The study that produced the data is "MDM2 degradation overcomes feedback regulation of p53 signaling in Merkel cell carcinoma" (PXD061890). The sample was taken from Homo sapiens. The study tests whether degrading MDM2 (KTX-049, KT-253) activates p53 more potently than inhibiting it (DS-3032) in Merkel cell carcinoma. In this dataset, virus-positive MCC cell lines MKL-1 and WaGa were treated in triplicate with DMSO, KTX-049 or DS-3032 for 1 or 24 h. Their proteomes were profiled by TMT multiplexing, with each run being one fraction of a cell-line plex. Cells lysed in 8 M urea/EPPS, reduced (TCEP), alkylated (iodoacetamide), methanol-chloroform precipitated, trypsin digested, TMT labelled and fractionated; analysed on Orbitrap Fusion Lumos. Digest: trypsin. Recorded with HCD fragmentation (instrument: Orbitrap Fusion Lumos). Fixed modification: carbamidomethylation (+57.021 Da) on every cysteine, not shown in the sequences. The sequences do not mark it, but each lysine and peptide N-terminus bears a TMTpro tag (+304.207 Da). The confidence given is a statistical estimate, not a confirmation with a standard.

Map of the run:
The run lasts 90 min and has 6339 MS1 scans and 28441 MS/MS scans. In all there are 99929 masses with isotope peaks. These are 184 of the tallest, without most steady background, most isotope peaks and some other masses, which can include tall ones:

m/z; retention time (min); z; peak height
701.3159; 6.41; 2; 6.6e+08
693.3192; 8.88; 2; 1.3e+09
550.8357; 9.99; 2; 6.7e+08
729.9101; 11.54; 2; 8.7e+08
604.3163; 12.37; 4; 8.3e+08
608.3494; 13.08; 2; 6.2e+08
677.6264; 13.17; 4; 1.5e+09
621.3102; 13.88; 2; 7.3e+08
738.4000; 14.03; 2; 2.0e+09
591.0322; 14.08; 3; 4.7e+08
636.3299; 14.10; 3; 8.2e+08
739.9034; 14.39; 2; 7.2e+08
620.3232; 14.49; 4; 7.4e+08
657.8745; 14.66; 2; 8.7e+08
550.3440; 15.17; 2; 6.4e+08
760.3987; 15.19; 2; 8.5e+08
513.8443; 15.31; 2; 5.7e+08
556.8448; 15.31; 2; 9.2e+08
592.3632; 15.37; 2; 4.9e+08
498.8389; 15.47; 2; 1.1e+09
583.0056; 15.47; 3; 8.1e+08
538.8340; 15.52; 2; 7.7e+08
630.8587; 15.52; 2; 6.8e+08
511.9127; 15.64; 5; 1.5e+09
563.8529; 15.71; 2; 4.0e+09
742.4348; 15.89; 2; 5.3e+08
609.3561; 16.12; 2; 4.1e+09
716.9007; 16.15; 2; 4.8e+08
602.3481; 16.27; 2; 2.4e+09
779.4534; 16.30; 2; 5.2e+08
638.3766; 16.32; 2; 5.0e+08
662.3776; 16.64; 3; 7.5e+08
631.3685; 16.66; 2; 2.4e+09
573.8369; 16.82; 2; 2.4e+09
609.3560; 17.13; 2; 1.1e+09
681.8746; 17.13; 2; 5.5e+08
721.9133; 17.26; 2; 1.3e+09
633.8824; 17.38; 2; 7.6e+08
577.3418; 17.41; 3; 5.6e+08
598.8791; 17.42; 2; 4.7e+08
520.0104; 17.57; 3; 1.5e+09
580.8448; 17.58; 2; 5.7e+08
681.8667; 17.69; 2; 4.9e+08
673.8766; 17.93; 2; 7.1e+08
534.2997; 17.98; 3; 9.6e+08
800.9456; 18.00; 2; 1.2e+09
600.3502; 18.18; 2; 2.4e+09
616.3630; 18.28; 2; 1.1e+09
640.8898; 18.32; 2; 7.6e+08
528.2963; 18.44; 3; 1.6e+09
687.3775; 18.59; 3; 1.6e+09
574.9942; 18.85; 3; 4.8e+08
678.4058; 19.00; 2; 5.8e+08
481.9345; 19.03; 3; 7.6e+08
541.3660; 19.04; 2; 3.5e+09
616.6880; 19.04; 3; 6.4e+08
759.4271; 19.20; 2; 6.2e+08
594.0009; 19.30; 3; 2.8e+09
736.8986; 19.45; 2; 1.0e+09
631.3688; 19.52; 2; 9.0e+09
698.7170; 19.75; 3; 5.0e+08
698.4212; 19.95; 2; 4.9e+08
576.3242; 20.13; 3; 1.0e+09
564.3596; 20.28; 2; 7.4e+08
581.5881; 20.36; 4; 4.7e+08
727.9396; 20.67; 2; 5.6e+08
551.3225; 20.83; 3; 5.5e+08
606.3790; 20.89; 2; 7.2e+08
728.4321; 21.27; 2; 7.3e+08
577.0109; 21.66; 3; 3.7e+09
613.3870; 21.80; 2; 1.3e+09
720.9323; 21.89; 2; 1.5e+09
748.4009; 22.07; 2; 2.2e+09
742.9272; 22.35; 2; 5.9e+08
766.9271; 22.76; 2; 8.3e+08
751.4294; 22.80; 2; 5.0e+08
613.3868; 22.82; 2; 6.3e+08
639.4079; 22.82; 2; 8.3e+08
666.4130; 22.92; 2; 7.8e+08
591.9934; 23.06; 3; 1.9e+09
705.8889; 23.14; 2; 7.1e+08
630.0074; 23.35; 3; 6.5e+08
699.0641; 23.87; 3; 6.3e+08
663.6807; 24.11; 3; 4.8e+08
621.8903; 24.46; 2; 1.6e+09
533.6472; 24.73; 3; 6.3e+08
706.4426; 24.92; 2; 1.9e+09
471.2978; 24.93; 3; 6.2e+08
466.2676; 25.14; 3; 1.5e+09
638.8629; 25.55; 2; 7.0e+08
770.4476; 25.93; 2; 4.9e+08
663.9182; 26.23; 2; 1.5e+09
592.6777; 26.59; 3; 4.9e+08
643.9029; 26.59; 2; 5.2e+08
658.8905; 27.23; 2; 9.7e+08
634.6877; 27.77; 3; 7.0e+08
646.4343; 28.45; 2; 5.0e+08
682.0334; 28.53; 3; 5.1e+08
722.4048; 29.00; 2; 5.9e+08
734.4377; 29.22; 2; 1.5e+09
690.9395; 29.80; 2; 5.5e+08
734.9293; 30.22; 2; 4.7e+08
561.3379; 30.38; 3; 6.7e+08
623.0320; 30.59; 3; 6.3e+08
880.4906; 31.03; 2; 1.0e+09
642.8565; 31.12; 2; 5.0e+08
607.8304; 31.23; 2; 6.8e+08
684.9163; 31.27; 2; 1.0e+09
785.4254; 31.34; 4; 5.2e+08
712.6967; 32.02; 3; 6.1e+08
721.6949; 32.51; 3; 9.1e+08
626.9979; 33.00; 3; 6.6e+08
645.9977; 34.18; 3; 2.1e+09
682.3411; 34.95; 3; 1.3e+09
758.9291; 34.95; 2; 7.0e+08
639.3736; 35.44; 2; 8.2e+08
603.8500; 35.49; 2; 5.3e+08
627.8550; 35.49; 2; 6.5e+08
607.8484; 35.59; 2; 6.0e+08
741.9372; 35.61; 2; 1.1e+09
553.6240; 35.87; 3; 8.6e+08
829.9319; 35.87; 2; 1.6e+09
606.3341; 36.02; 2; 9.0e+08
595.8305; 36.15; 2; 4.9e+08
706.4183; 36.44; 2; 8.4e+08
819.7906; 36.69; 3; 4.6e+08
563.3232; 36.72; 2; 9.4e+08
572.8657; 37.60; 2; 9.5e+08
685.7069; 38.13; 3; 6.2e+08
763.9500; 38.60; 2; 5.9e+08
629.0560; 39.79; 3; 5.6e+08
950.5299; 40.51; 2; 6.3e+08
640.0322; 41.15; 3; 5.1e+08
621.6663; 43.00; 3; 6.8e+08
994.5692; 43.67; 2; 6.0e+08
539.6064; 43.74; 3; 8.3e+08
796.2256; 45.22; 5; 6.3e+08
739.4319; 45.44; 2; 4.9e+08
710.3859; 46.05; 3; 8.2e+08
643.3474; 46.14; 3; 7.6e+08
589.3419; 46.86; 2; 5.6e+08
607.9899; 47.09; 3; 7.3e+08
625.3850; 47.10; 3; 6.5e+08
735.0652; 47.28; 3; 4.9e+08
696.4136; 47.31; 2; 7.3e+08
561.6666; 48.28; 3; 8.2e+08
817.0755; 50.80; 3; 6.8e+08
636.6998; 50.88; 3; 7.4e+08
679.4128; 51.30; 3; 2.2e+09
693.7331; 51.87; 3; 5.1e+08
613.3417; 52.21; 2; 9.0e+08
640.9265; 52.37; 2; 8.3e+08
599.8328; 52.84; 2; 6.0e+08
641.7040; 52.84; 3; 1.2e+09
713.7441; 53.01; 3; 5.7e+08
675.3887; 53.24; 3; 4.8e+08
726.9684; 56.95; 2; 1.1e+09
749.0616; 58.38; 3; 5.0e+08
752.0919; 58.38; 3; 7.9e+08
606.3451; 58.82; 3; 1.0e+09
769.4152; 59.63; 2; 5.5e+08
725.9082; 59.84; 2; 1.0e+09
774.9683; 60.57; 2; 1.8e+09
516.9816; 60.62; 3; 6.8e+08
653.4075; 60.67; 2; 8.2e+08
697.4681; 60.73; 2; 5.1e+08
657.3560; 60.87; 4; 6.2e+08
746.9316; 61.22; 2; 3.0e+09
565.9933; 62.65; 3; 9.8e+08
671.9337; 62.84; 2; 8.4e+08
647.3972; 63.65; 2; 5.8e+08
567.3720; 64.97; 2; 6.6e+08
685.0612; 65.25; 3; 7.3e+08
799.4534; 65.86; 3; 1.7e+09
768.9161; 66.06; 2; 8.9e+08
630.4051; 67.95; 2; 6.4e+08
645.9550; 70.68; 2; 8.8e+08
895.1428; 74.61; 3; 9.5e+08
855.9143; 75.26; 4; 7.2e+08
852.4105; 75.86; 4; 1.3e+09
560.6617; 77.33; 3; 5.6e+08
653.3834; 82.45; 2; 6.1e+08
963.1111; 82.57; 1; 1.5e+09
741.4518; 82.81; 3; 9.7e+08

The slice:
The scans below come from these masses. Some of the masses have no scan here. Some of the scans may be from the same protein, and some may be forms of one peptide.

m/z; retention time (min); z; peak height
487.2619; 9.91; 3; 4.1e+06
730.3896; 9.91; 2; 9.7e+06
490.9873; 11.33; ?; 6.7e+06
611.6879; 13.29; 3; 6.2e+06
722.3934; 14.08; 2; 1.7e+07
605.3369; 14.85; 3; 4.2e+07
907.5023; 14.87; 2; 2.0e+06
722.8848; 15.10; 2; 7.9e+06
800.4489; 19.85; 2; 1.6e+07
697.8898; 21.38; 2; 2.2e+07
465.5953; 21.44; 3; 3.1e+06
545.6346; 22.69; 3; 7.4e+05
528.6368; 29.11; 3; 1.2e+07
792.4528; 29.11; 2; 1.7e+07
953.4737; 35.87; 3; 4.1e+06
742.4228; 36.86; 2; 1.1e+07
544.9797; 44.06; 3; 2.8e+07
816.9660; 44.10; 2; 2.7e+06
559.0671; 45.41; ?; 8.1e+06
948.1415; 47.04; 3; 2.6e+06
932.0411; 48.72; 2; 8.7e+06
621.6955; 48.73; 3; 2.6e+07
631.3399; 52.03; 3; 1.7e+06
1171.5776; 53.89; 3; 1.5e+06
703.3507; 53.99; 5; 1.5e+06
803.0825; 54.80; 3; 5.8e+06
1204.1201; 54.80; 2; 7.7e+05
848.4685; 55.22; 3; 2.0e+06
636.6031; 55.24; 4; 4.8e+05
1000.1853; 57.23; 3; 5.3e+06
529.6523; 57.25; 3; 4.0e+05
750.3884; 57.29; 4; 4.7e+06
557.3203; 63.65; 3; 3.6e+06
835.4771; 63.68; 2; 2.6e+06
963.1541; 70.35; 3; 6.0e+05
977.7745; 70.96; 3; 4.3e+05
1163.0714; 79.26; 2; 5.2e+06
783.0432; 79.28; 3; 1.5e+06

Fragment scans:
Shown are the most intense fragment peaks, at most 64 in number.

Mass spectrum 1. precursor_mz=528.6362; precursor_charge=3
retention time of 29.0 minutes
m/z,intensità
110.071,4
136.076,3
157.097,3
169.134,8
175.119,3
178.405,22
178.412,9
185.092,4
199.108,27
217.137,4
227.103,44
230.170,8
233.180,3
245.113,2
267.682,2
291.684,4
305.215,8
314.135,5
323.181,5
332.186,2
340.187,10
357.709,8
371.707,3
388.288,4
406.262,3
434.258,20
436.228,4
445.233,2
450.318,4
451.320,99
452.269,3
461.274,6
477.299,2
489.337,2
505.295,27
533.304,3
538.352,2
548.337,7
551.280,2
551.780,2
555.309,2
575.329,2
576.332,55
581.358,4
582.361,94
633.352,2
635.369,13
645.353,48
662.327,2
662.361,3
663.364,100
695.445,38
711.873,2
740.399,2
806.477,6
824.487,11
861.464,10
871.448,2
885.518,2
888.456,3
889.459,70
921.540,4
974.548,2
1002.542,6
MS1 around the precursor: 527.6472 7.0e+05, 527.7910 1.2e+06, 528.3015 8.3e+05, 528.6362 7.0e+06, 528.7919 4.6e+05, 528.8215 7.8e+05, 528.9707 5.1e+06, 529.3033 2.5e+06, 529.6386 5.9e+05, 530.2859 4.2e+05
Ranked matches:
1) EAASPELMK (99%)
Protein: Advillin (AVIL, O75366)
Peak labels:
157.097	internal SP-CO
185.092	internal SP
199.108	internal PE-CO
227.103	internal PE
291.684	y2++
305.215	cleaved tag
314.135	internal SPE
340.187	internal PEL
406.262	a1
434.258	b1
451.320	y1
452.269	y5-H2O++
461.274	y5++
477.299	a2
505.295	b2
548.337	a3
576.332	b3
582.361	y2
635.369	a4
645.353	b4-H2O
663.364	b4
695.445	y3
806.477	y4-H2O
824.487	y4
861.464	a6
871.448	b6-H2O
889.459	b6
921.540	y5
974.548	a7
1002.542	b7

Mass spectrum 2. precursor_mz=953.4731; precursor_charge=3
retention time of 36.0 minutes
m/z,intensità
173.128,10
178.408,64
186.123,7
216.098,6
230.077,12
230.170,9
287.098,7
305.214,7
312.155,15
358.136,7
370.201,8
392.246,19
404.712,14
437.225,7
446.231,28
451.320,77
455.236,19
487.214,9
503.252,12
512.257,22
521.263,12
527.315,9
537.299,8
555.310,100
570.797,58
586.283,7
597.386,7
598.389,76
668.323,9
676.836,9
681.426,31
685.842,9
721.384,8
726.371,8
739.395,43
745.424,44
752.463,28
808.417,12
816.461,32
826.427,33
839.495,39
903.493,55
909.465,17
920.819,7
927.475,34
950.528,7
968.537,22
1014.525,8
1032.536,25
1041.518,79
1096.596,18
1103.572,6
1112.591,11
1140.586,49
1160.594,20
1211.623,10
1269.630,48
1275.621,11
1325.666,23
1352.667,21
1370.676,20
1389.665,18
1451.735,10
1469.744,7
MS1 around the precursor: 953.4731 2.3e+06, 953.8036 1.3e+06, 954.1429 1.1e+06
Ranked matches:
1) SYPSSTNVETVNDGAESAM(ox)FK (99%)
Protein: Advillin (AVIL, O75366)
Peak labels:
216.098	internal TN
230.077	internal ND
287.098	internal NDG
305.214	cleaved tag
358.136	internal NDGA
392.246	b1
451.320	y1
487.214	internal PSSTN
527.315	a2
537.299	b2-H2O
555.310	b2
586.283	internal PSSTNV
598.389	y2
681.426	y3-CH4SO
721.384	b4-H2O
739.395	b4
745.424	y3
752.463	y4-CH4SO
808.417	b5-H2O
816.461	y4
826.427	b5
839.495	y5-CH4SO
903.493	y5
927.475	b6
968.537	y6-CH4SO
1014.525	y6-H2O
1032.536	y6
1041.518	b7
1096.596	y8-CH4SO
1103.572	y7
1112.591	a8
1140.586	b8
1160.594	y8
1211.623	y9-CH4SO
1269.630	b9
1275.621	y9
1325.666	y10-CH4SO
1352.667	b10-H2O
1370.676	b10
1389.665	y10
1451.735	b11-H2O
1469.744	b11

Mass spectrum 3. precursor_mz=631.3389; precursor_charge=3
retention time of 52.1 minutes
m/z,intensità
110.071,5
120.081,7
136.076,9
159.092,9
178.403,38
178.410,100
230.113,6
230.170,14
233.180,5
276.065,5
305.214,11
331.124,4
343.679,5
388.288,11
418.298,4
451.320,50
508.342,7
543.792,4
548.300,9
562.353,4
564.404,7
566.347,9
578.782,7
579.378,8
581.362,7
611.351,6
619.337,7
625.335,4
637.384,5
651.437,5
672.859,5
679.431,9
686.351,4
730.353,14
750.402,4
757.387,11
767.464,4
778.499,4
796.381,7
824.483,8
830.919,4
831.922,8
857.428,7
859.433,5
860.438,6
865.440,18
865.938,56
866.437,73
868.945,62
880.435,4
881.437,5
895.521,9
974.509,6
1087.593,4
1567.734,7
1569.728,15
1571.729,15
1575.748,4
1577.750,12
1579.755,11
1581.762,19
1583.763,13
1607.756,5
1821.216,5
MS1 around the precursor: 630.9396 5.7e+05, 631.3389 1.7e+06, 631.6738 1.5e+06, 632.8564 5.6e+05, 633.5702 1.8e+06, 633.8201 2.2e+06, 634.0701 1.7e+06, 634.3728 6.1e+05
Ranked matches:
1) NEAWLSEVEGK + a sodium ion in place of a proton (+21.982 Da) (site open) (40%)
2) other (60%)
Protein: Formin-binding protein 1-like (FNBP1L, Q5T0N5), if the peptide is right
Peak labels:
159.092	immonium W
305.214	cleaved tag
451.320	y1
508.342	y2
548.300	b2
619.337	b3
625.335	parent-H2O+++
637.384	y3
672.859	y9++
974.509	y6
1087.593	y7

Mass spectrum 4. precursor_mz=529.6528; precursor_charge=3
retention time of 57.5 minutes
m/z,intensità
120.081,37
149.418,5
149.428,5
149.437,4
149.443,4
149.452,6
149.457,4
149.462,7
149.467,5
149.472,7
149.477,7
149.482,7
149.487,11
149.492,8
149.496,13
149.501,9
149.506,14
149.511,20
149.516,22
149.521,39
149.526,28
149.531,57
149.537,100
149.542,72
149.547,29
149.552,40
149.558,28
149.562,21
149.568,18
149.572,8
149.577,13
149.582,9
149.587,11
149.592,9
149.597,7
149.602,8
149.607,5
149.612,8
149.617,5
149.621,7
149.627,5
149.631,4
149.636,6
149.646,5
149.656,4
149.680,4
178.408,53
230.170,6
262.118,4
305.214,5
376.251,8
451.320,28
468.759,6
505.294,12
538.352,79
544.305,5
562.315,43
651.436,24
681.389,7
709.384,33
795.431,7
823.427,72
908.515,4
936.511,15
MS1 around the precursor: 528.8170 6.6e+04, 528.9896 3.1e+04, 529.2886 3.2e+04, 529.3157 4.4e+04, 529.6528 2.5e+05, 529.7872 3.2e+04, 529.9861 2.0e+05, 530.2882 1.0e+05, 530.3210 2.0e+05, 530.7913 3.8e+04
Ranked matches:
1) AEGFNLLSK (99%)
Protein: Putative nucleotidyltransferase MAB21L1 (MAB21L1, Q13394) (or a close relative)
Peak labels:
120.081	immonium F
305.214	cleaved tag
376.251	b1
451.320	y1
505.294	b2
538.352	y2
544.305	b3-H2O
562.315	b3
651.436	y3
681.389	a4
709.384	b4
795.431	a5
823.427	b5
908.515	a6
936.511	b6

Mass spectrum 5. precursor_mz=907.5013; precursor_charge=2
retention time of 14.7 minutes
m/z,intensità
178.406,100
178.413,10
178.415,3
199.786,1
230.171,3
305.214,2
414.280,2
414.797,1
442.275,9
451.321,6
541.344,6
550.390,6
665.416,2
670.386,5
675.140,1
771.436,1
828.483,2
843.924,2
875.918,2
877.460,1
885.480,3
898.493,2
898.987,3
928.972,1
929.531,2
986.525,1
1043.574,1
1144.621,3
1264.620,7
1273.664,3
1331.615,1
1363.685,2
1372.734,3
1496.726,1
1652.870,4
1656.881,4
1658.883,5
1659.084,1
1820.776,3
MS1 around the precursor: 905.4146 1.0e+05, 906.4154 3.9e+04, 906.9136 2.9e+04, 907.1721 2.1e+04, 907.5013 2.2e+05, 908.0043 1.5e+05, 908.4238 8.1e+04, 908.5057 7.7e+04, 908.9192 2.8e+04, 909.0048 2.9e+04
Ranked matches:
1) HVETNTYDVK (99%)
Protein: Advillin (AVIL, O75366)
Peak labels:
305.214	cleaved tag
414.280	a1
442.275	b1
451.321	y1
541.344	b2
550.390	y2
665.416	y3
670.386	b3
771.436	b4
828.483	y4
885.480	b5
898.493	parent-H2O++
898.987	parent-NH3++
929.531	y5
986.525	b6
1043.574	y6
1144.621	y7
1264.620	b8
1273.664	y8
1363.685	b9
1372.734	y9

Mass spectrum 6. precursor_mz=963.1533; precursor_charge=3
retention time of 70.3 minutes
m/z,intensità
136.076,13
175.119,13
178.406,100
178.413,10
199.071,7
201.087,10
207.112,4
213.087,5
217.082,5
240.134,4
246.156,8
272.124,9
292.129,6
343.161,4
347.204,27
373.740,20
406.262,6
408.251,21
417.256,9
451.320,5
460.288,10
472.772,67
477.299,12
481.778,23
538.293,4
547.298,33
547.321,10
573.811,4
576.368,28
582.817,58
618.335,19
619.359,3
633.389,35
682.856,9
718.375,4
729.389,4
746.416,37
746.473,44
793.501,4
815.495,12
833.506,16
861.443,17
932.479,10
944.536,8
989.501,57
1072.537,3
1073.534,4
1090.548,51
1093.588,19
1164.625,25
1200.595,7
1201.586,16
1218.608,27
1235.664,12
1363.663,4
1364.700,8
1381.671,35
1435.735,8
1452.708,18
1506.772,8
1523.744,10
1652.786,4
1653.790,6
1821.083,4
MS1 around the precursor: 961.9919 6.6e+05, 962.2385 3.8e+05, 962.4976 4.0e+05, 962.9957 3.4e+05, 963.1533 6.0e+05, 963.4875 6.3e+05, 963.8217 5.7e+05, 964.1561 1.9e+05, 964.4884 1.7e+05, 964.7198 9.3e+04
Ranked matches:
1) TAVGLSEMAAEAAYQTGADQASITAR (99%)
Protein: Diablo IAP-binding mitochondrial protein (DIABLO, Q9NR28)
Peak labels:
136.076	immonium Y
175.119	y1
199.071	internal SE-H2O
201.087	internal AE
217.082	internal SE
246.156	y2
272.124	internal AAE
292.129	internal YQ
343.161	internal AAEA
347.204	y3
406.262	b1
460.288	y4
477.299	b2
547.321	y5
576.368	b3
633.389	b4
729.389	y7-NH3
746.416	y7
746.473	b5
815.495	b6-H2O
833.506	b6
861.443	y8
932.479	y9
944.536	b7-H2O
989.501	y10
1072.537	y11-H2O
1073.534	y11-H2O iso1
1090.548	y11
1093.588	b8
1164.625	b9
1200.595	y12-H2O
1201.586	y12-NH3
1218.608	y12
1235.664	b10
1363.663	y13-H2O
1364.700	b11
1381.671	y13
1435.735	b12
1452.708	y14
1506.772	b13
1523.744	y15
1652.786	y16
1653.790	y16 iso1

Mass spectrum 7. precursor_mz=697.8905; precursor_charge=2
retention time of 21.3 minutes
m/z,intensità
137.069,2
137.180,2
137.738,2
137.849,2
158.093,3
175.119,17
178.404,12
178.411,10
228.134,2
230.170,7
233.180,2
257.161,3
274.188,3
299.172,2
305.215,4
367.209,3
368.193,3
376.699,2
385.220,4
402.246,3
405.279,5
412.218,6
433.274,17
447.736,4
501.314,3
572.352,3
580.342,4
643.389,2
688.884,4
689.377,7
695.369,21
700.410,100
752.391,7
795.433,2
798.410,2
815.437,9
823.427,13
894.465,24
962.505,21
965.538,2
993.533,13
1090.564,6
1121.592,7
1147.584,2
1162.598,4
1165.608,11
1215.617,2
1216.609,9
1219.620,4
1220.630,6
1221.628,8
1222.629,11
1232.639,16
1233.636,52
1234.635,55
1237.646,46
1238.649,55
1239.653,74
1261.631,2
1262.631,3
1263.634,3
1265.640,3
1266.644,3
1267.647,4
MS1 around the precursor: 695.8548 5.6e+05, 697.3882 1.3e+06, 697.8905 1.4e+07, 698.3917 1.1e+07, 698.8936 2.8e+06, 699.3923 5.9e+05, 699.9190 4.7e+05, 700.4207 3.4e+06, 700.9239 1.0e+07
Ranked matches:
1) QFDGAAVQVR (99%)
Protein: Advillin (AVIL, O75366)
Peak labels:
158.093	y1-NH3
175.119	y1
257.161	y2-NH3
274.188	y2
299.172	internal AVQ
305.215	cleaved tag
385.220	y3-NH3
402.246	y3
405.279	a1
433.274	b1
501.314	y4
572.352	y5
580.342	b2
643.389	y6
688.884	parent-H2O++
689.377	parent-NH3++
695.369	b3
700.410	y7
752.391	b4
795.433	a5
798.410	y8-NH3
815.437	y8
823.427	b5
894.465	b6
962.505	y9
965.538	a7
993.533	b7
1121.592	b8

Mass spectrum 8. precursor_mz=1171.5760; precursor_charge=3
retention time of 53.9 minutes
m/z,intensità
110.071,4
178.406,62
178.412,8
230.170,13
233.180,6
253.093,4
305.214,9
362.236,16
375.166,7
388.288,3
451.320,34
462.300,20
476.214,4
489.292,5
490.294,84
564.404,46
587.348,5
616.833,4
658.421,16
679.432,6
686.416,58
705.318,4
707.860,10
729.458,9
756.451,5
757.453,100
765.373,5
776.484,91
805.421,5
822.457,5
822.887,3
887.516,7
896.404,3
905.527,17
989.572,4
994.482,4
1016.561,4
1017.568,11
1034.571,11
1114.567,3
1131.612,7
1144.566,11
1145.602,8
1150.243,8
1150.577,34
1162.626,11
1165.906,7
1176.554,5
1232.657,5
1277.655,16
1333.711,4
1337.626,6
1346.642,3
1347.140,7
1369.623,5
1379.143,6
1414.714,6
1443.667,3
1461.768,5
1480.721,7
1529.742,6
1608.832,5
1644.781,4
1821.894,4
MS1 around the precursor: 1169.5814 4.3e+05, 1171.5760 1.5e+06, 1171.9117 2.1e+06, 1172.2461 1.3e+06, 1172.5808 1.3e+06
Ranked matches:
1) GQPVAPYNTTQFLM(ox)DDHDQEEPDLK (99%)
Protein: Protein HEXIM1 (HEXIM1, O94992)
Peak labels:
110.071	immonium H
253.093	internal DH
305.214	cleaved tag
362.236	b1
375.166	internal PYN
451.320	y1
462.300	a2
476.214	internal PYNT
490.294	b2
564.404	y2
587.348	b3
658.421	a4
679.432	y3
686.416	b4
705.318	internal PYNTTQ
707.860	y9++
729.458	a5
757.453	b5
765.373	y10++
776.484	y4
822.887	y11++
887.516	y5-H2O
896.404	y12++
905.527	y5
989.572	a7
1016.561	y6-H2O
1017.568	b7
1034.571	y6
1131.612	b8
1145.602	y7-NH3
1150.243	parent-CH4SO+++
1162.626	y7
1165.906	parent-NH3+++
1232.657	b9
1277.655	y8
1333.711	b10
1369.623	y20-H2O++
1414.714	y9
1461.768	b11
1529.742	y10
1608.832	b12
1644.781	y11

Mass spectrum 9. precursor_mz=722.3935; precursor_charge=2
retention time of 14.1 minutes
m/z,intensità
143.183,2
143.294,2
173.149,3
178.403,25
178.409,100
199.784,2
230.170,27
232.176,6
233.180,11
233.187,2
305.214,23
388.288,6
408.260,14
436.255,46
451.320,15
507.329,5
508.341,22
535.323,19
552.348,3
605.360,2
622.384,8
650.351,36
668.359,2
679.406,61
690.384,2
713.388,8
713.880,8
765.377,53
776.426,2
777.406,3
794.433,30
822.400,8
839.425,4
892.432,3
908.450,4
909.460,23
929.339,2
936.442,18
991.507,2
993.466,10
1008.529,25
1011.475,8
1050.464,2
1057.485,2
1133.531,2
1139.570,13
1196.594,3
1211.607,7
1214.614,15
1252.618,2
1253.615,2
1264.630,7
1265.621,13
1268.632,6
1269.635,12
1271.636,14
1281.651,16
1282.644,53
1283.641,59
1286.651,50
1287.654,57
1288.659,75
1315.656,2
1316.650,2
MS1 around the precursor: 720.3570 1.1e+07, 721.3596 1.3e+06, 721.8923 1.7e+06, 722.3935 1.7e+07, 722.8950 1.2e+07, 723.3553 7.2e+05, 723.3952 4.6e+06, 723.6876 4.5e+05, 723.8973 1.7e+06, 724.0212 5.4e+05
Ranked matches:
1) MVDDGNGK (99%)
Protein: Advillin (AVIL, O75366)
Peak labels:
305.214	cleaved tag
408.260	a1
436.255	b1
451.320	y1
507.329	a2
508.341	y2
535.323	b2
605.360	y3-NH3
622.384	y3
650.351	b3
679.406	y4
713.388	parent-H2O++
713.880	parent-NH3++
765.377	b4
776.426	y5-H2O
777.406	y5-NH3
794.433	y5
822.400	b5
892.432	y6-NH3
908.450	a6
909.460	y6
936.442	b6
991.507	y7-NH3
993.466	b7
1008.529	y7

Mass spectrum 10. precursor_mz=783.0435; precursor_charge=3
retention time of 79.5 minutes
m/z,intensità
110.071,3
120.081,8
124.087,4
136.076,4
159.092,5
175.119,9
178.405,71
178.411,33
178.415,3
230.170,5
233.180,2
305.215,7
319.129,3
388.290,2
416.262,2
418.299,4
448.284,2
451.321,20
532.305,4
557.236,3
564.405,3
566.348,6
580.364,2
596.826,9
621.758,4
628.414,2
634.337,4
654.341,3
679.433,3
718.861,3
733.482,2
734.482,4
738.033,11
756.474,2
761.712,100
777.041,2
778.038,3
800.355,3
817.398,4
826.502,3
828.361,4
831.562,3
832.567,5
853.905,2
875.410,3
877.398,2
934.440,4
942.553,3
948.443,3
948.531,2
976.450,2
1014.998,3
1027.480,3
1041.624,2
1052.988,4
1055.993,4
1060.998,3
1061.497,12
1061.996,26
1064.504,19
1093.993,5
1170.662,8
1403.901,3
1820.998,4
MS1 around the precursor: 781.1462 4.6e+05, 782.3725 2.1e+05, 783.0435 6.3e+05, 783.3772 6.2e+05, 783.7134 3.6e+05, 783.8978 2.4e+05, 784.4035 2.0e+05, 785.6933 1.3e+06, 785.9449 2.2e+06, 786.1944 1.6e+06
Ranked matches:
1) M(ox)NSEEEDEVWQVIIGAR and a sodium ion in place of a proton (+21.982 Da), position not fixed by the fragments (40%)
2) other (60%)
Protein: Diablo IAP-binding mitochondrial protein (DIABLO, Q9NR28), if the peptide is right
Peak labels:
159.092	immonium W
175.119	y1
305.215	cleaved tag
416.262	y4
628.414	y6
654.341	y11++
718.861	y12++
756.474	y7
761.712	parent-CH4SO+++
777.041	parent-H2O+++
942.553	y8
948.443	y16++
976.450	b6-CH4SO
1041.624	y9
1170.662	y10

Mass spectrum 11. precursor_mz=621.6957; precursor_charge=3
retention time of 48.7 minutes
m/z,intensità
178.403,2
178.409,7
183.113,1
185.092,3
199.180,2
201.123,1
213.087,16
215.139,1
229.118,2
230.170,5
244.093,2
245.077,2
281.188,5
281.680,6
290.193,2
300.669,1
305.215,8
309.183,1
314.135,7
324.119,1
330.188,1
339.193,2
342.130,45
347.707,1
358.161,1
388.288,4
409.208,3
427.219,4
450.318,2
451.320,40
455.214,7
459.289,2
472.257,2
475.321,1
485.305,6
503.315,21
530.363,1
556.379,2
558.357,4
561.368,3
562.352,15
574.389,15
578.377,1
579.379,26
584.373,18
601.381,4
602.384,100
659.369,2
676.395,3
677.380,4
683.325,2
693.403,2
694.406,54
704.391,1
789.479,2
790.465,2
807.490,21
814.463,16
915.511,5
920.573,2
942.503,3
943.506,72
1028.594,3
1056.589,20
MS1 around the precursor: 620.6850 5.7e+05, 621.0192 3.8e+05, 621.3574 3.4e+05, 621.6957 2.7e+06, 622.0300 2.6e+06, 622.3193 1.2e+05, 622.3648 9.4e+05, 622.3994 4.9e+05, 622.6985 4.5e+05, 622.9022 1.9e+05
Ranked matches:
1) PTVPDEIIDQK (99%)
Protein: Advillin (AVIL, O75366)
Peak labels:
183.113	internal TV-H2O
185.092	internal PD-CO
201.123	internal TV
213.087	internal PD
229.118	internal ID
244.093	internal DQ
245.077	internal DE
281.680	y2-NH3++
290.193	y2++
305.215	cleaved tag
324.119	internal PDE-H2O
339.193	y3-NH3++
342.130	internal PDE
347.707	y3++
358.161	internal DEI
451.320	y1
455.214	internal PDEI
475.321	a2
485.305	b2-H2O
503.315	b2
561.368	y2-H2O
562.352	y2-NH3
574.389	a3
579.379	y2
584.373	b3-H2O
602.384	b3
676.395	y3-H2O
677.380	y3-NH3
683.325	internal PDEIID
694.406	y3
789.479	y4-H2O
790.465	y4-NH3
807.490	y4
814.463	b5
915.511	a6
920.573	y5
943.506	b6
1028.594	a7
1056.589	b7

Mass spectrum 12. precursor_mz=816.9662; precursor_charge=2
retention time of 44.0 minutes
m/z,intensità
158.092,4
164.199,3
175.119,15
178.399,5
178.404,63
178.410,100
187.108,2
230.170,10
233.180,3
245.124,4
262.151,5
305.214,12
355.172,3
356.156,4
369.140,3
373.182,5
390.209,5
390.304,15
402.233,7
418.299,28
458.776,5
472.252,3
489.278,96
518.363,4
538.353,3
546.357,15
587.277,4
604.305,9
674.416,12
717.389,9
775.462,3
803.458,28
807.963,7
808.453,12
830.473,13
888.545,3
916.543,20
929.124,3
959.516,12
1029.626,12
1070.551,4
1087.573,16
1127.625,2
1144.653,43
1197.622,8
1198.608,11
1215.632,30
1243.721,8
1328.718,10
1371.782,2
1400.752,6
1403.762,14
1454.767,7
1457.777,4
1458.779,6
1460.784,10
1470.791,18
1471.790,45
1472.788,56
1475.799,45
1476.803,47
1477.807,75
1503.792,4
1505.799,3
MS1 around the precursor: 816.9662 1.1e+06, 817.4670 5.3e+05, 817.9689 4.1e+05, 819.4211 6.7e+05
Ranked matches:
1) LQQEILDVQSR (99%)
Protein: Advillin (AVIL, O75366)
Peak labels:
158.092	y1-NH3
175.119	y1
245.124	y2-NH3
262.151	y2
305.214	cleaved tag
373.182	y3-NH3
390.209	y3
390.304	a1
418.299	b1
472.252	y4-NH3
489.278	y4
518.363	a2
546.357	b2
587.277	y5-NH3
604.305	y5
674.416	b3
717.389	y6
775.462	a4
803.458	b4
807.963	parent-H2O++
808.453	parent-NH3++
830.473	y7
888.545	a5
916.543	b5
959.516	y8
1029.626	b6
1070.551	y9-NH3
1087.573	y9
1127.625	b7-NH3
1144.653	b7
1197.622	y10-H2O
1198.608	y10-NH3
1215.632	y10
1243.721	b8
1371.782	b9

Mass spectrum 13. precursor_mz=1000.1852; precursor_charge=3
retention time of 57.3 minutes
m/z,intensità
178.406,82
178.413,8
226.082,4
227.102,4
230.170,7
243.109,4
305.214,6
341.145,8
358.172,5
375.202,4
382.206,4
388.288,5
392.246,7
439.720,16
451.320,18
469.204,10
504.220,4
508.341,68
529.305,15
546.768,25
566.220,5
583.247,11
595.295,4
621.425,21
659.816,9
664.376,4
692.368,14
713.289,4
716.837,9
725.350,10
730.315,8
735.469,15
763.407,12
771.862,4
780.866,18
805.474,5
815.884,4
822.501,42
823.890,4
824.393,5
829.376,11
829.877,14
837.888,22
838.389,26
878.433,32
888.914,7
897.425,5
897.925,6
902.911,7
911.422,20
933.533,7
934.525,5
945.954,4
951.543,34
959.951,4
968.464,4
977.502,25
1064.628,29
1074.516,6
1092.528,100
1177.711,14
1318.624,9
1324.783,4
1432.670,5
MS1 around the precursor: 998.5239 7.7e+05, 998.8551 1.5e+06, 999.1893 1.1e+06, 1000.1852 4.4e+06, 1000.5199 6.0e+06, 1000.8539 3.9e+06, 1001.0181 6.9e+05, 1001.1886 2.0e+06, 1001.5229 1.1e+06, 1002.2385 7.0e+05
Ranked matches:
1) SHYADVDPENQNFLLESNLGK (99%)
Protein: Sodium-coupled neutral amino acid symporter 2 (SLC38A2, Q96QD8)
Peak labels:
227.102	internal PE
243.109	internal NQ
305.214	cleaved tag
341.145	internal PEN
375.202	internal NFL
382.206	b4++
392.246	b1
439.720	b5++
451.320	y1
469.204	internal PENQ
504.220	internal NQNF
508.341	y2
529.305	b2
546.768	b7++
583.247	internal PENQN
595.295	b8++
621.425	y3
659.816	b9++
664.376	a3
692.368	b3
716.837	b10++
730.315	internal PENQNF
735.469	y4
763.407	b4
771.862	b11-H2O++
780.866	b11++
805.474	y5-NH3
822.501	y5
829.376	b12-NH3++
829.877	b12-NH3++ iso1
837.888	b12++
838.389	b12++ iso1
878.433	b5
902.911	b13-NH3++
911.422	b13++
933.533	y6-H2O
934.525	y6-NH3
951.543	y6
977.502	b6
1064.628	y7
1074.516	b7-H2O
1092.528	b7
1177.711	y8
1318.624	b9
1324.783	y9
1432.670	b10

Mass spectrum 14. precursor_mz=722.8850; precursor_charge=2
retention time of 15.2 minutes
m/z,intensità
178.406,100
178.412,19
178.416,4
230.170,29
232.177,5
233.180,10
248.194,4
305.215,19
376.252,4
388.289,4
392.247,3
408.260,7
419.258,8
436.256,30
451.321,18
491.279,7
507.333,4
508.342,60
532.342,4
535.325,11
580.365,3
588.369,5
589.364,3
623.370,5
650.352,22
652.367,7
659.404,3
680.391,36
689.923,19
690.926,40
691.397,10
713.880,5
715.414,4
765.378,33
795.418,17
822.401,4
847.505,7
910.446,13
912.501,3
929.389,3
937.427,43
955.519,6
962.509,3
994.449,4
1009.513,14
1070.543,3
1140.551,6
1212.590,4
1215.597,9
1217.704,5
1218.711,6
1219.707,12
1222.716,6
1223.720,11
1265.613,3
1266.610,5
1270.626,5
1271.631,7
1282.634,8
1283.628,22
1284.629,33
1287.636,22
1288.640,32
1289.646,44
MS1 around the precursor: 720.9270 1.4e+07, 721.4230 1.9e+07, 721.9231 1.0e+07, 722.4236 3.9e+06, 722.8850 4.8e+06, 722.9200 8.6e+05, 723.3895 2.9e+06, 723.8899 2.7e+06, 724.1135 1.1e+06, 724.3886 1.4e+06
Against scan 9, this peptide measures about 0.98 Da heavier. Recurring here: that scan's b1, b2, b3, b4, b5, y1 and y2. Shifted by that mass: that scan's b6 to 937.427, b7 to 994.449, y3 to 623.370, y4 to 680.391, y5 to 795.418.
Ranked matches:
1) MVDDGN(deam)GK (99%)
Protein: Advillin (AVIL, O75366)
Peak labels:
305.215	cleaved tag
408.260	a1
436.256	b1
451.321	y1
507.333	a2
508.342	y2
535.325	b2
623.370	y3
650.352	b3
680.391	y4
713.880	parent-H2O++
765.378	b4
795.418	y5
822.401	b5
910.446	y6
937.427	b6
994.449	b7
1009.513	y7

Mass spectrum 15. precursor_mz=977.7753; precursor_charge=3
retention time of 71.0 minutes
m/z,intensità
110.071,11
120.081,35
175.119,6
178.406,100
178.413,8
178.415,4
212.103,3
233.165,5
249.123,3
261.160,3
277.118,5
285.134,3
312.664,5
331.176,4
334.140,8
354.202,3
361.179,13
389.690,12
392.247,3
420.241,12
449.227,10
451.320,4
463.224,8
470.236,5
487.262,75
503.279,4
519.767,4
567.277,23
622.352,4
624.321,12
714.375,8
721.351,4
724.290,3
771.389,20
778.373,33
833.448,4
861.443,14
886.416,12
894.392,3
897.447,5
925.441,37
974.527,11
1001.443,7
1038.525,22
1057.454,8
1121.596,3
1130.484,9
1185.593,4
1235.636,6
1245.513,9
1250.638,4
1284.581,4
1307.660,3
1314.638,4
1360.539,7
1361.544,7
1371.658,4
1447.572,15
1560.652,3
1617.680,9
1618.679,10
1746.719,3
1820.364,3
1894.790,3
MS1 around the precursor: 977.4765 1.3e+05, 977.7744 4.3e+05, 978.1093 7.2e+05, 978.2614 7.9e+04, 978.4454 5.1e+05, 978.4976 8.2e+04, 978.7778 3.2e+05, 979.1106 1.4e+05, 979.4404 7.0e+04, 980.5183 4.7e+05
Ranked matches:
1) DM(ox)PGGFLFEGLSDDEDDFHPNTR (99%)
Protein: Ubiquitin-like protein 7 (UBL7, Q96S82)
Peak labels:
110.071	immonium H
120.081	immonium F
175.119	y1
212.103	internal PN
233.165	internal FL-CO
249.123	internal FE-CO
261.160	internal FL
277.118	internal FE
285.134	internal FH
312.664	y5++
334.140	internal FEG
392.247	a1
420.241	b1
470.236	y4-NH3
487.262	y4
503.279	b2-CH4SO
567.277	b2
624.321	y5
714.375	b5-CH4SO
721.351	b4
724.290	y12++
771.389	y6
778.373	b5
861.443	b6-CH4SO
886.416	y7
897.447	a6
925.441	b6
974.527	b7-CH4SO
1001.443	y8
1038.525	b7
1121.596	b8-CH4SO
1130.484	y9
1185.593	b8
1245.513	y10
1250.638	b9-CH4SO
1307.660	b10-CH4SO
1314.638	b9
1360.539	y11
1361.544	y11 iso1
1371.658	b10
1447.572	y12
1560.652	y13
1617.680	y14
1618.679	y14 iso1
1746.719	y15

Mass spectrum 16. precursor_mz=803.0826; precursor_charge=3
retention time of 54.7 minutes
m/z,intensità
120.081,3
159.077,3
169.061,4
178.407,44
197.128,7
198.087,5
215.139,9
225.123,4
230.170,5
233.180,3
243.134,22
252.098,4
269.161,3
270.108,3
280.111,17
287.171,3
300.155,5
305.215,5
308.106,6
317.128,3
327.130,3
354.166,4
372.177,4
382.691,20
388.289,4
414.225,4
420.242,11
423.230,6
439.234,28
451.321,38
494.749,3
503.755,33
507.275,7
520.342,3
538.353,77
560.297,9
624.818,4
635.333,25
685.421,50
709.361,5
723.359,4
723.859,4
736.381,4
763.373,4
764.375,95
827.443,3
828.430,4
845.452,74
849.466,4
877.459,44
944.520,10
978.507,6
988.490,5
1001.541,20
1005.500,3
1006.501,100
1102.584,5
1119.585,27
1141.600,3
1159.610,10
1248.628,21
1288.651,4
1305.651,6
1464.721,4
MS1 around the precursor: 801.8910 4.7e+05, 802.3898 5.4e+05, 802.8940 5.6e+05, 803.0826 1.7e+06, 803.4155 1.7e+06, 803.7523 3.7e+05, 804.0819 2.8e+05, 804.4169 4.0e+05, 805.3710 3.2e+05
Ranked matches:
1) DSQELELEGTGVCFSK (99%)
Protein: MRN complex-interacting protein (MRNIP, Q6NTE8)
Peak labels:
120.081	immonium F
159.077	internal GT
215.139	internal EL-CO
225.123	internal EL-H2O
243.134	internal EL
280.111	internal CF-CO
300.155	internal LEG
305.215	cleaved tag
308.106	internal CF
317.128	internal GVC
354.166	internal ELE-H2O
372.177	internal ELE
414.225	y4-H2O++
420.242	b1
423.230	y4++
451.321	y1
507.275	b2
520.342	y2-H2O
538.353	y2
635.333	b3
685.421	y3
736.381	a4
764.375	b4
827.443	y4-H2O
828.430	y4-NH3
845.452	y4
849.466	a5
877.459	b5
944.520	y5
978.507	a6
988.490	b6-H2O
1001.541	y6
1006.501	b6
1102.584	y7
1119.585	b7
1141.600	y8-H2O
1159.610	y8
1248.628	b8
1288.651	y9
1305.651	b9

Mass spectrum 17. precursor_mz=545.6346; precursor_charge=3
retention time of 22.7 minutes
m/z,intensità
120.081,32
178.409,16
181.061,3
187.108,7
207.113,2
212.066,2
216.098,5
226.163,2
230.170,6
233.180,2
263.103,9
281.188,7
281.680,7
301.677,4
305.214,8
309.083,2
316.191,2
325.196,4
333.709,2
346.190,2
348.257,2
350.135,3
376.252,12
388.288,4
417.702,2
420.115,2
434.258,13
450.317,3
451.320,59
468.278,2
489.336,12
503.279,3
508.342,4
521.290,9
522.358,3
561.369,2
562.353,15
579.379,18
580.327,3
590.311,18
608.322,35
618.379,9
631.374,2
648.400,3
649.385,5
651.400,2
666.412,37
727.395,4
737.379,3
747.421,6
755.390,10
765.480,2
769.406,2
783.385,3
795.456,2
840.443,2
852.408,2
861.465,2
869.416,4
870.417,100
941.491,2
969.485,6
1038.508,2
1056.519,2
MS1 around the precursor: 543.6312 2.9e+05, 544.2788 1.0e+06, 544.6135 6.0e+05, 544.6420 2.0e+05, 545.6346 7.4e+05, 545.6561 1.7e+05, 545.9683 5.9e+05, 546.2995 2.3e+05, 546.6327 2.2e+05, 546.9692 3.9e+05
Ranked matches:
1) ESSFDVSQK (99%)
Protein: Centriolar and ciliogenesis-associated protein HYLS1 (HYLS1, Q96M11)
Peak labels:
120.081	immonium F
187.108	internal VS
216.098	internal SQ
226.163	y1++
263.103	internal FD
281.680	y2-NH3++
305.214	cleaved tag
325.196	y3-NH3++
333.709	y3++
350.135	internal SFD
434.258	b1
451.320	y1
503.279	b2-H2O
521.290	b2
561.369	y2-H2O
562.353	y2-NH3
579.379	y2
580.327	a3
590.311	b3-H2O
608.322	b3
648.400	y3-H2O
649.385	y3-NH3
666.412	y3
727.395	a4
737.379	b4-H2O
755.390	b4
765.480	y4
852.408	b5-H2O
870.417	b5
941.491	a6
969.485	b6
1038.508	b7-H2O
1056.519	b7

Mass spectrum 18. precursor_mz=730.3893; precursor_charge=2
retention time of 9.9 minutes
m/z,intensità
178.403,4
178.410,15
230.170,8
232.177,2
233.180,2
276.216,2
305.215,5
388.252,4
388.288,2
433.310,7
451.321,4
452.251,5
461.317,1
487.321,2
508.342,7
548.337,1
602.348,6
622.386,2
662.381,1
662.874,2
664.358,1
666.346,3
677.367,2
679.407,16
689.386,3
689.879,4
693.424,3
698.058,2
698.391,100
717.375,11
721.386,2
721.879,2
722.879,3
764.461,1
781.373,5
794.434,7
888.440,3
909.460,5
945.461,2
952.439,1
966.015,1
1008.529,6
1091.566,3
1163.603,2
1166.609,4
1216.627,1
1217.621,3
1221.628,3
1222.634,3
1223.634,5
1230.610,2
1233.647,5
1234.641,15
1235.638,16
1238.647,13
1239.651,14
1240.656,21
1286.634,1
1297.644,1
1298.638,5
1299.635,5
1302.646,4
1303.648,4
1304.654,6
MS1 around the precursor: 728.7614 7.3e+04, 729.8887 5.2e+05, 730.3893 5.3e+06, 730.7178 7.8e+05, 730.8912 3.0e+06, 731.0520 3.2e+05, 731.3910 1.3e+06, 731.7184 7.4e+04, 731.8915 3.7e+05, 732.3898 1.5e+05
Compared with scan 9, this peptide measures about 15.99 Da heavier. Shared peaks include scan 9's y1, y2, y3, y4, y5, y6 and y7. Moved by the same mass: that scan's b1 to 452.251, b3 to 666.346, b4 to 781.373, b6 to 952.439.
Ranked matches:
1) M(ox)VDDGNGK (99%)
Protein: Advillin (AVIL, O75366)
Peak labels:
305.215	cleaved tag
433.310	y1-H2O
451.321	y1
452.251	b1
487.321	b2-CH4SO
508.342	y2
602.348	b3-CH4SO
622.386	y3
662.381	y4-NH3
666.346	b3
679.407	y4
698.391	parent-CH4SO++
717.375	b4-CH4SO
721.386	parent-H2O++
721.879	parent-NH3++
781.373	b4
794.434	y5
888.440	b6-CH4SO
909.460	y6
945.461	b7-CH4SO
952.439	b6
1008.529	y7

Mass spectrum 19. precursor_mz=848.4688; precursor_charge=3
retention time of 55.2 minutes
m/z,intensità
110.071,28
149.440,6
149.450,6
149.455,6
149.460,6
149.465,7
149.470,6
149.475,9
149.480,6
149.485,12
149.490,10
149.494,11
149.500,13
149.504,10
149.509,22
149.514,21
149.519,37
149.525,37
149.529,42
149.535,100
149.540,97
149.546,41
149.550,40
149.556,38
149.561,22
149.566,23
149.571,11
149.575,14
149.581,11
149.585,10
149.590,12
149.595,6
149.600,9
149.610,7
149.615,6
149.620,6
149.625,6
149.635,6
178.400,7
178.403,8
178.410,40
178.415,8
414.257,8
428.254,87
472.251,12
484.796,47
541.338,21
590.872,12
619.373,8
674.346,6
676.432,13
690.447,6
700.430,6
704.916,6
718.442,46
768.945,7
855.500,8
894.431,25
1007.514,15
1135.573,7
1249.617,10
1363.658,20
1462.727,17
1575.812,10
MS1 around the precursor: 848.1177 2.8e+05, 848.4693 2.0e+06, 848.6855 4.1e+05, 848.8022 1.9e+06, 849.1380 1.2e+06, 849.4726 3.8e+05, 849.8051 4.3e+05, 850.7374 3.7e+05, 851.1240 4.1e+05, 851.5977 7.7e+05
Ranked matches:
1) IGGSVHLIVNNQLGYTTPAER (99%)
Protein: 2-oxoadipate dehydrogenase complex component E1 (DHTKD1, Q96HY7)
Peak labels:
110.071	immonium H
428.254	b6++
472.251	y4
484.796	b7++
541.338	b8++
590.872	b9++
619.373	b4
674.346	y6
690.447	a5
700.430	b5-H2O
704.916	b11++
718.442	b5
768.945	b12++
855.500	b6
894.431	y8
1007.514	y9
1135.573	y10
1249.617	y11
1363.658	y12
1462.727	y13
1575.812	y14

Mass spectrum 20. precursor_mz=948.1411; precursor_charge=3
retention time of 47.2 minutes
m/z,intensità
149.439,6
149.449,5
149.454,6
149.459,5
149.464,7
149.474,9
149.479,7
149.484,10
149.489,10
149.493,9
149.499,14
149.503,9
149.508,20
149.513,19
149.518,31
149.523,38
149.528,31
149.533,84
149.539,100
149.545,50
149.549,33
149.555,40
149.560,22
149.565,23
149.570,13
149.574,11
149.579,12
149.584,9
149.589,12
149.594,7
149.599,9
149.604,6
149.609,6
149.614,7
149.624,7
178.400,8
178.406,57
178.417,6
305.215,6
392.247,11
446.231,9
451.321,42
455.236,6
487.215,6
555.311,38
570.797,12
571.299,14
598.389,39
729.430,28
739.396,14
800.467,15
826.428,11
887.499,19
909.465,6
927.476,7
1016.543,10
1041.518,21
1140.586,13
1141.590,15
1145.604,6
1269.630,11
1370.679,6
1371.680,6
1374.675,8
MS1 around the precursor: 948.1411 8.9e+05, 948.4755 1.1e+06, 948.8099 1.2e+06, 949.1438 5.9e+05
Relative to scan 2, this peptide measures about 16.00 Da lighter. Shared peaks include scan 2's b5, b6, b7, b8, b9, b10, y1 and y2. Moved by the same mass: that scan's y3 to 729.430, y4 to 800.467, y5 to 887.499, y6 to 1016.543.
Ranked matches:
1) SYPSSTNVETVNDGAESAMFK (99%)
Protein: Advillin (AVIL, O75366)
Peak labels:
305.215	cleaved tag
392.247	b1
451.321	y1
487.215	internal PSSTN
555.311	b2
598.389	y2
729.430	y3
739.396	b4
800.467	y4
826.428	b5
887.499	y5
909.465	b6-H2O
927.476	b6
1016.543	y6
1041.518	b7
1140.586	b8
1141.590	b8 iso1
1269.630	b9
1370.679	b10
1371.680	b10 iso1

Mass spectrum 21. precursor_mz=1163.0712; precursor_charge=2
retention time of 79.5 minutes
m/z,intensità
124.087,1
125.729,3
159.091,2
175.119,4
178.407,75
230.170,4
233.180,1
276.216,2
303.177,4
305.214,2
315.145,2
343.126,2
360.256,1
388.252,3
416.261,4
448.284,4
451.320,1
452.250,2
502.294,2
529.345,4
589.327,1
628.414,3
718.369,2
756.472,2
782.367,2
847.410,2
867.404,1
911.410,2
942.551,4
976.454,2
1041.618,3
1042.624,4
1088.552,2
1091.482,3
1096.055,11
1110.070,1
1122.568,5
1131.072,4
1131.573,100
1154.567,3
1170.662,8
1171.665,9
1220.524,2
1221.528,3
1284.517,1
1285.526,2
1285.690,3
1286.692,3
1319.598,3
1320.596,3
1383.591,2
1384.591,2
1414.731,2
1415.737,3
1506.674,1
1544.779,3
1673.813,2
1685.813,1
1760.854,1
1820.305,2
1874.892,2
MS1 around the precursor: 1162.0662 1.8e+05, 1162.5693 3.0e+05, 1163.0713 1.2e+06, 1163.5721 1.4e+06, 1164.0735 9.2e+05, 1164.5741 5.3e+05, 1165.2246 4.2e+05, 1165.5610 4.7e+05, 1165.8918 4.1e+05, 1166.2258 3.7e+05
Ranked matches:
1) M(ox)NSEEEDEVWQVIIGAR (99%)
Protein: Diablo IAP-binding mitochondrial protein (DIABLO, Q9NR28)
Peak labels:
159.091	immonium W
175.119	y1
303.177	y3
305.214	cleaved tag
416.261	y4
452.250	b1
502.294	b2-CH4SO
529.345	y5
589.327	b3-CH4SO
628.414	y6
718.369	b4-CH4SO
756.472	y7
782.367	b4
847.410	b5-CH4SO
911.410	b5
942.551	y8
976.454	b6-CH4SO
1041.618	y9
1042.624	y9 iso1
1091.482	b7-CH4SO
1131.072	parent-CH4SO++
1154.567	parent-NH3++
1170.662	y10
1171.665	y10 iso1
1220.524	b8-CH4SO
1221.528	b8-CH4SO iso1
1284.517	b8
1285.526	b8 iso1
1285.690	y11
1286.692	y11 iso1
1319.598	b9-CH4SO
1320.596	b9-CH4SO iso1
1383.591	b9
1384.591	b9 iso1
1414.731	y12

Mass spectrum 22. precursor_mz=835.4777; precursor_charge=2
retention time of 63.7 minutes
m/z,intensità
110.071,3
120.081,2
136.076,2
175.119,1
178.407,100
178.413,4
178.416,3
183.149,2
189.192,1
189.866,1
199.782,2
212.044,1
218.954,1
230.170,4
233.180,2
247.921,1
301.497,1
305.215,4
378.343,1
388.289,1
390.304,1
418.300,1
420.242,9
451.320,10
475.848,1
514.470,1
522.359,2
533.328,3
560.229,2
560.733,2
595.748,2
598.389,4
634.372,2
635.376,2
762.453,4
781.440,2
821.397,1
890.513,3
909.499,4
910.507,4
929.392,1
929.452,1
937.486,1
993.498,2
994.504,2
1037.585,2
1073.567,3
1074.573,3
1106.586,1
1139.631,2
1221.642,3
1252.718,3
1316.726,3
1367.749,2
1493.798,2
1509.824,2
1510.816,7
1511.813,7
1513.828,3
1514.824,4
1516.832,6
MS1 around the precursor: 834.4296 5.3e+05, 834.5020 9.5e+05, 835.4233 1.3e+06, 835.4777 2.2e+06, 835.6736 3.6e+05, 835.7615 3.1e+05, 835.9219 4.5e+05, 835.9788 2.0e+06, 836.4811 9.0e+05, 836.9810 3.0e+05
Ranked matches:
1) DITFQYFK (90%)
Protein: Calcipressin-1 (RCAN1, P53805)
Peak labels:
120.081	immonium F
136.076	immonium Y
305.215	cleaved tag
420.242	b1
451.320	y1
533.328	b2
598.389	y2
634.372	b3
781.440	b4
909.499	b5
910.507	b5 iso1

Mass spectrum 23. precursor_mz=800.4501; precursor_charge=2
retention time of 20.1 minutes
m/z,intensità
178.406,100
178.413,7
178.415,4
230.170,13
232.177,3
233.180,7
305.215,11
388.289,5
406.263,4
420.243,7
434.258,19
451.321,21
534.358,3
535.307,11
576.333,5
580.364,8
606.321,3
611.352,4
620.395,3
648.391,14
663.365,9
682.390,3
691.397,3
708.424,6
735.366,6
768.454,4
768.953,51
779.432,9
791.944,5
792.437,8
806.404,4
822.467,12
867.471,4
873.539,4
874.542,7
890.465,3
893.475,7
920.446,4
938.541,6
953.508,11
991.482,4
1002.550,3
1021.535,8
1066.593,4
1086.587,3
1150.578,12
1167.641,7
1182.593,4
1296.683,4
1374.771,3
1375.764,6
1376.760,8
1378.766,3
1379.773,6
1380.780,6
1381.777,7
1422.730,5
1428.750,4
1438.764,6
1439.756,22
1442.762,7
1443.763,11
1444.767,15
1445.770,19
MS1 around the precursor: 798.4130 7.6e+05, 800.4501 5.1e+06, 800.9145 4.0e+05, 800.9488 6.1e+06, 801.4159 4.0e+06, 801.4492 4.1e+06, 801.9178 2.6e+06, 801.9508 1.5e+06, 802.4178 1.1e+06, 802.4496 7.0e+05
Against scan 1, the neutral mass is about 16.00 Da heavier. The peaks in common include scan 1's b1, b3, b4, b7 and y1.
Ranked matches:
1) EAASPELM(ox)K (90%)
Protein: Advillin (AVIL, O75366)
Peak labels:
305.215	cleaved tag
406.263	a1
434.258	b1
451.321	y1
534.358	y2-CH4SO
576.333	b3
663.365	b4
768.454	parent-CH4SO++
791.944	parent-NH3++
822.467	y4-H2O
873.539	y5-CH4SO
1002.550	b7

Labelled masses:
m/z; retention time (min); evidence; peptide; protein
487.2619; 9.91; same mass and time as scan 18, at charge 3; M(ox)VDDGNGK; AVIL
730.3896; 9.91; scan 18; M(ox)VDDGNGK; AVIL
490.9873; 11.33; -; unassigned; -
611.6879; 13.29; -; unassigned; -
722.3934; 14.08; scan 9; MVDDGNGK; AVIL
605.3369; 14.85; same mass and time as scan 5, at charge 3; HVETNTYDVK; AVIL
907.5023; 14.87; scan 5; HVETNTYDVK; AVIL
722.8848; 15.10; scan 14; MVDDGN(deam)GK; AVIL
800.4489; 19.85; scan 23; EAASPELM(ox)K; AVIL
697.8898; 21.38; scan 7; QFDGAAVQVR; AVIL
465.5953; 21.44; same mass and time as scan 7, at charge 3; QFDGAAVQVR; AVIL
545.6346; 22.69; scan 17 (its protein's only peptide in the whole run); ESSFDVSQK; HYLS1 (rests on one peptide)
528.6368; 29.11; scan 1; EAASPELMK; AVIL
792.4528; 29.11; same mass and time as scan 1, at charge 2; EAASPELMK; AVIL
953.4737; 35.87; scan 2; SYPSSTNVETVNDGAESAM(ox)FK; AVIL
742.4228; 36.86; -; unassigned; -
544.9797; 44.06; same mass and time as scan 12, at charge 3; LQQEILDVQSR; AVIL
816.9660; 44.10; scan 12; LQQEILDVQSR; AVIL
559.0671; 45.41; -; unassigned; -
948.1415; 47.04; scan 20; SYPSSTNVETVNDGAESAMFK; AVIL
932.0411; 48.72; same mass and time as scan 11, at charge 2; PTVPDEIIDQK; AVIL
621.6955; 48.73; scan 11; PTVPDEIIDQK; AVIL
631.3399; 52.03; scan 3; NEAWLSEVEGK and a sodium ion in place of a proton (+21.982 Da), position not fixed by the fragments (only a guess); FNBP1L, if the peptide is right
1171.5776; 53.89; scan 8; GQPVAPYNTTQFLM(ox)DDHDQEEPDLK; HEXIM1
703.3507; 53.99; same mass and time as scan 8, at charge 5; GQPVAPYNTTQFLM(ox)DDHDQEEPDLK; HEXIM1
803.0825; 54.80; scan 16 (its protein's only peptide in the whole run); DSQELELEGTGVCFSK; MRNIP (rests on one peptide)
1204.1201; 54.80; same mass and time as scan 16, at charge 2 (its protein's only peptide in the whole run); DSQELELEGTGVCFSK; MRNIP (rests on one peptide)
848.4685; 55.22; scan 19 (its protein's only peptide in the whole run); IGGSVHLIVNNQLGYTTPAER; DHTKD1 (rests on one peptide)
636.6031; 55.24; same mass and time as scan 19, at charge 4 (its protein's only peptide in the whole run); IGGSVHLIVNNQLGYTTPAER; DHTKD1 (rests on one peptide)
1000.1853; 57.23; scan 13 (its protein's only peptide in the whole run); SHYADVDPENQNFLLESNLGK; SLC38A2 (rests on one peptide)
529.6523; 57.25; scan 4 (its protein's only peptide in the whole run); AEGFNLLSK; MAB21L1 (or a close relative) (rests on one peptide)
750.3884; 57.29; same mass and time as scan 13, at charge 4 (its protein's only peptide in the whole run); SHYADVDPENQNFLLESNLGK; SLC38A2 (rests on one peptide)
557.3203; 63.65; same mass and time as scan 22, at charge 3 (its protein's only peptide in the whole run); DITFQYFK; RCAN1 (rests on one peptide)
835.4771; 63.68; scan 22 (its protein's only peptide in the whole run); DITFQYFK; RCAN1 (rests on one peptide)
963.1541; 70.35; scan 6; TAVGLSEMAAEAAYQTGADQASITAR; DIABLO
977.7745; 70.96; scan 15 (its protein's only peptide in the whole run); DM(ox)PGGFLFEGLSDDEDDFHPNTR; UBL7 (rests on one peptide)
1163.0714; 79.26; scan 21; M(ox)NSEEEDEVWQVIIGAR; DIABLO
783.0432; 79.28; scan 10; M(ox)NSEEEDEVWQVIIGAR plus a sodium ion in place of a proton (+21.982 Da), site not determined (only a guess); DIABLO, if the peptide is right

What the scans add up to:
- Scans 1, 2, 5, 7, 9, 11, 12, 14, 18, 20 and 23: 7 peptides of Advillin (AVIL, O75366). These scans cover residues 125-134, 213-221, 235-245, 320-340, 389-396, 466-475 and 607-617 of its 819 residues.
- Scans 6 and 21: 2 peptides of Diablo IAP-binding mitochondrial protein (DIABLO, Q9NR28). These scans cover residues 124-140 and 159-184 of its 239 residues. Scan 10 may belong here too.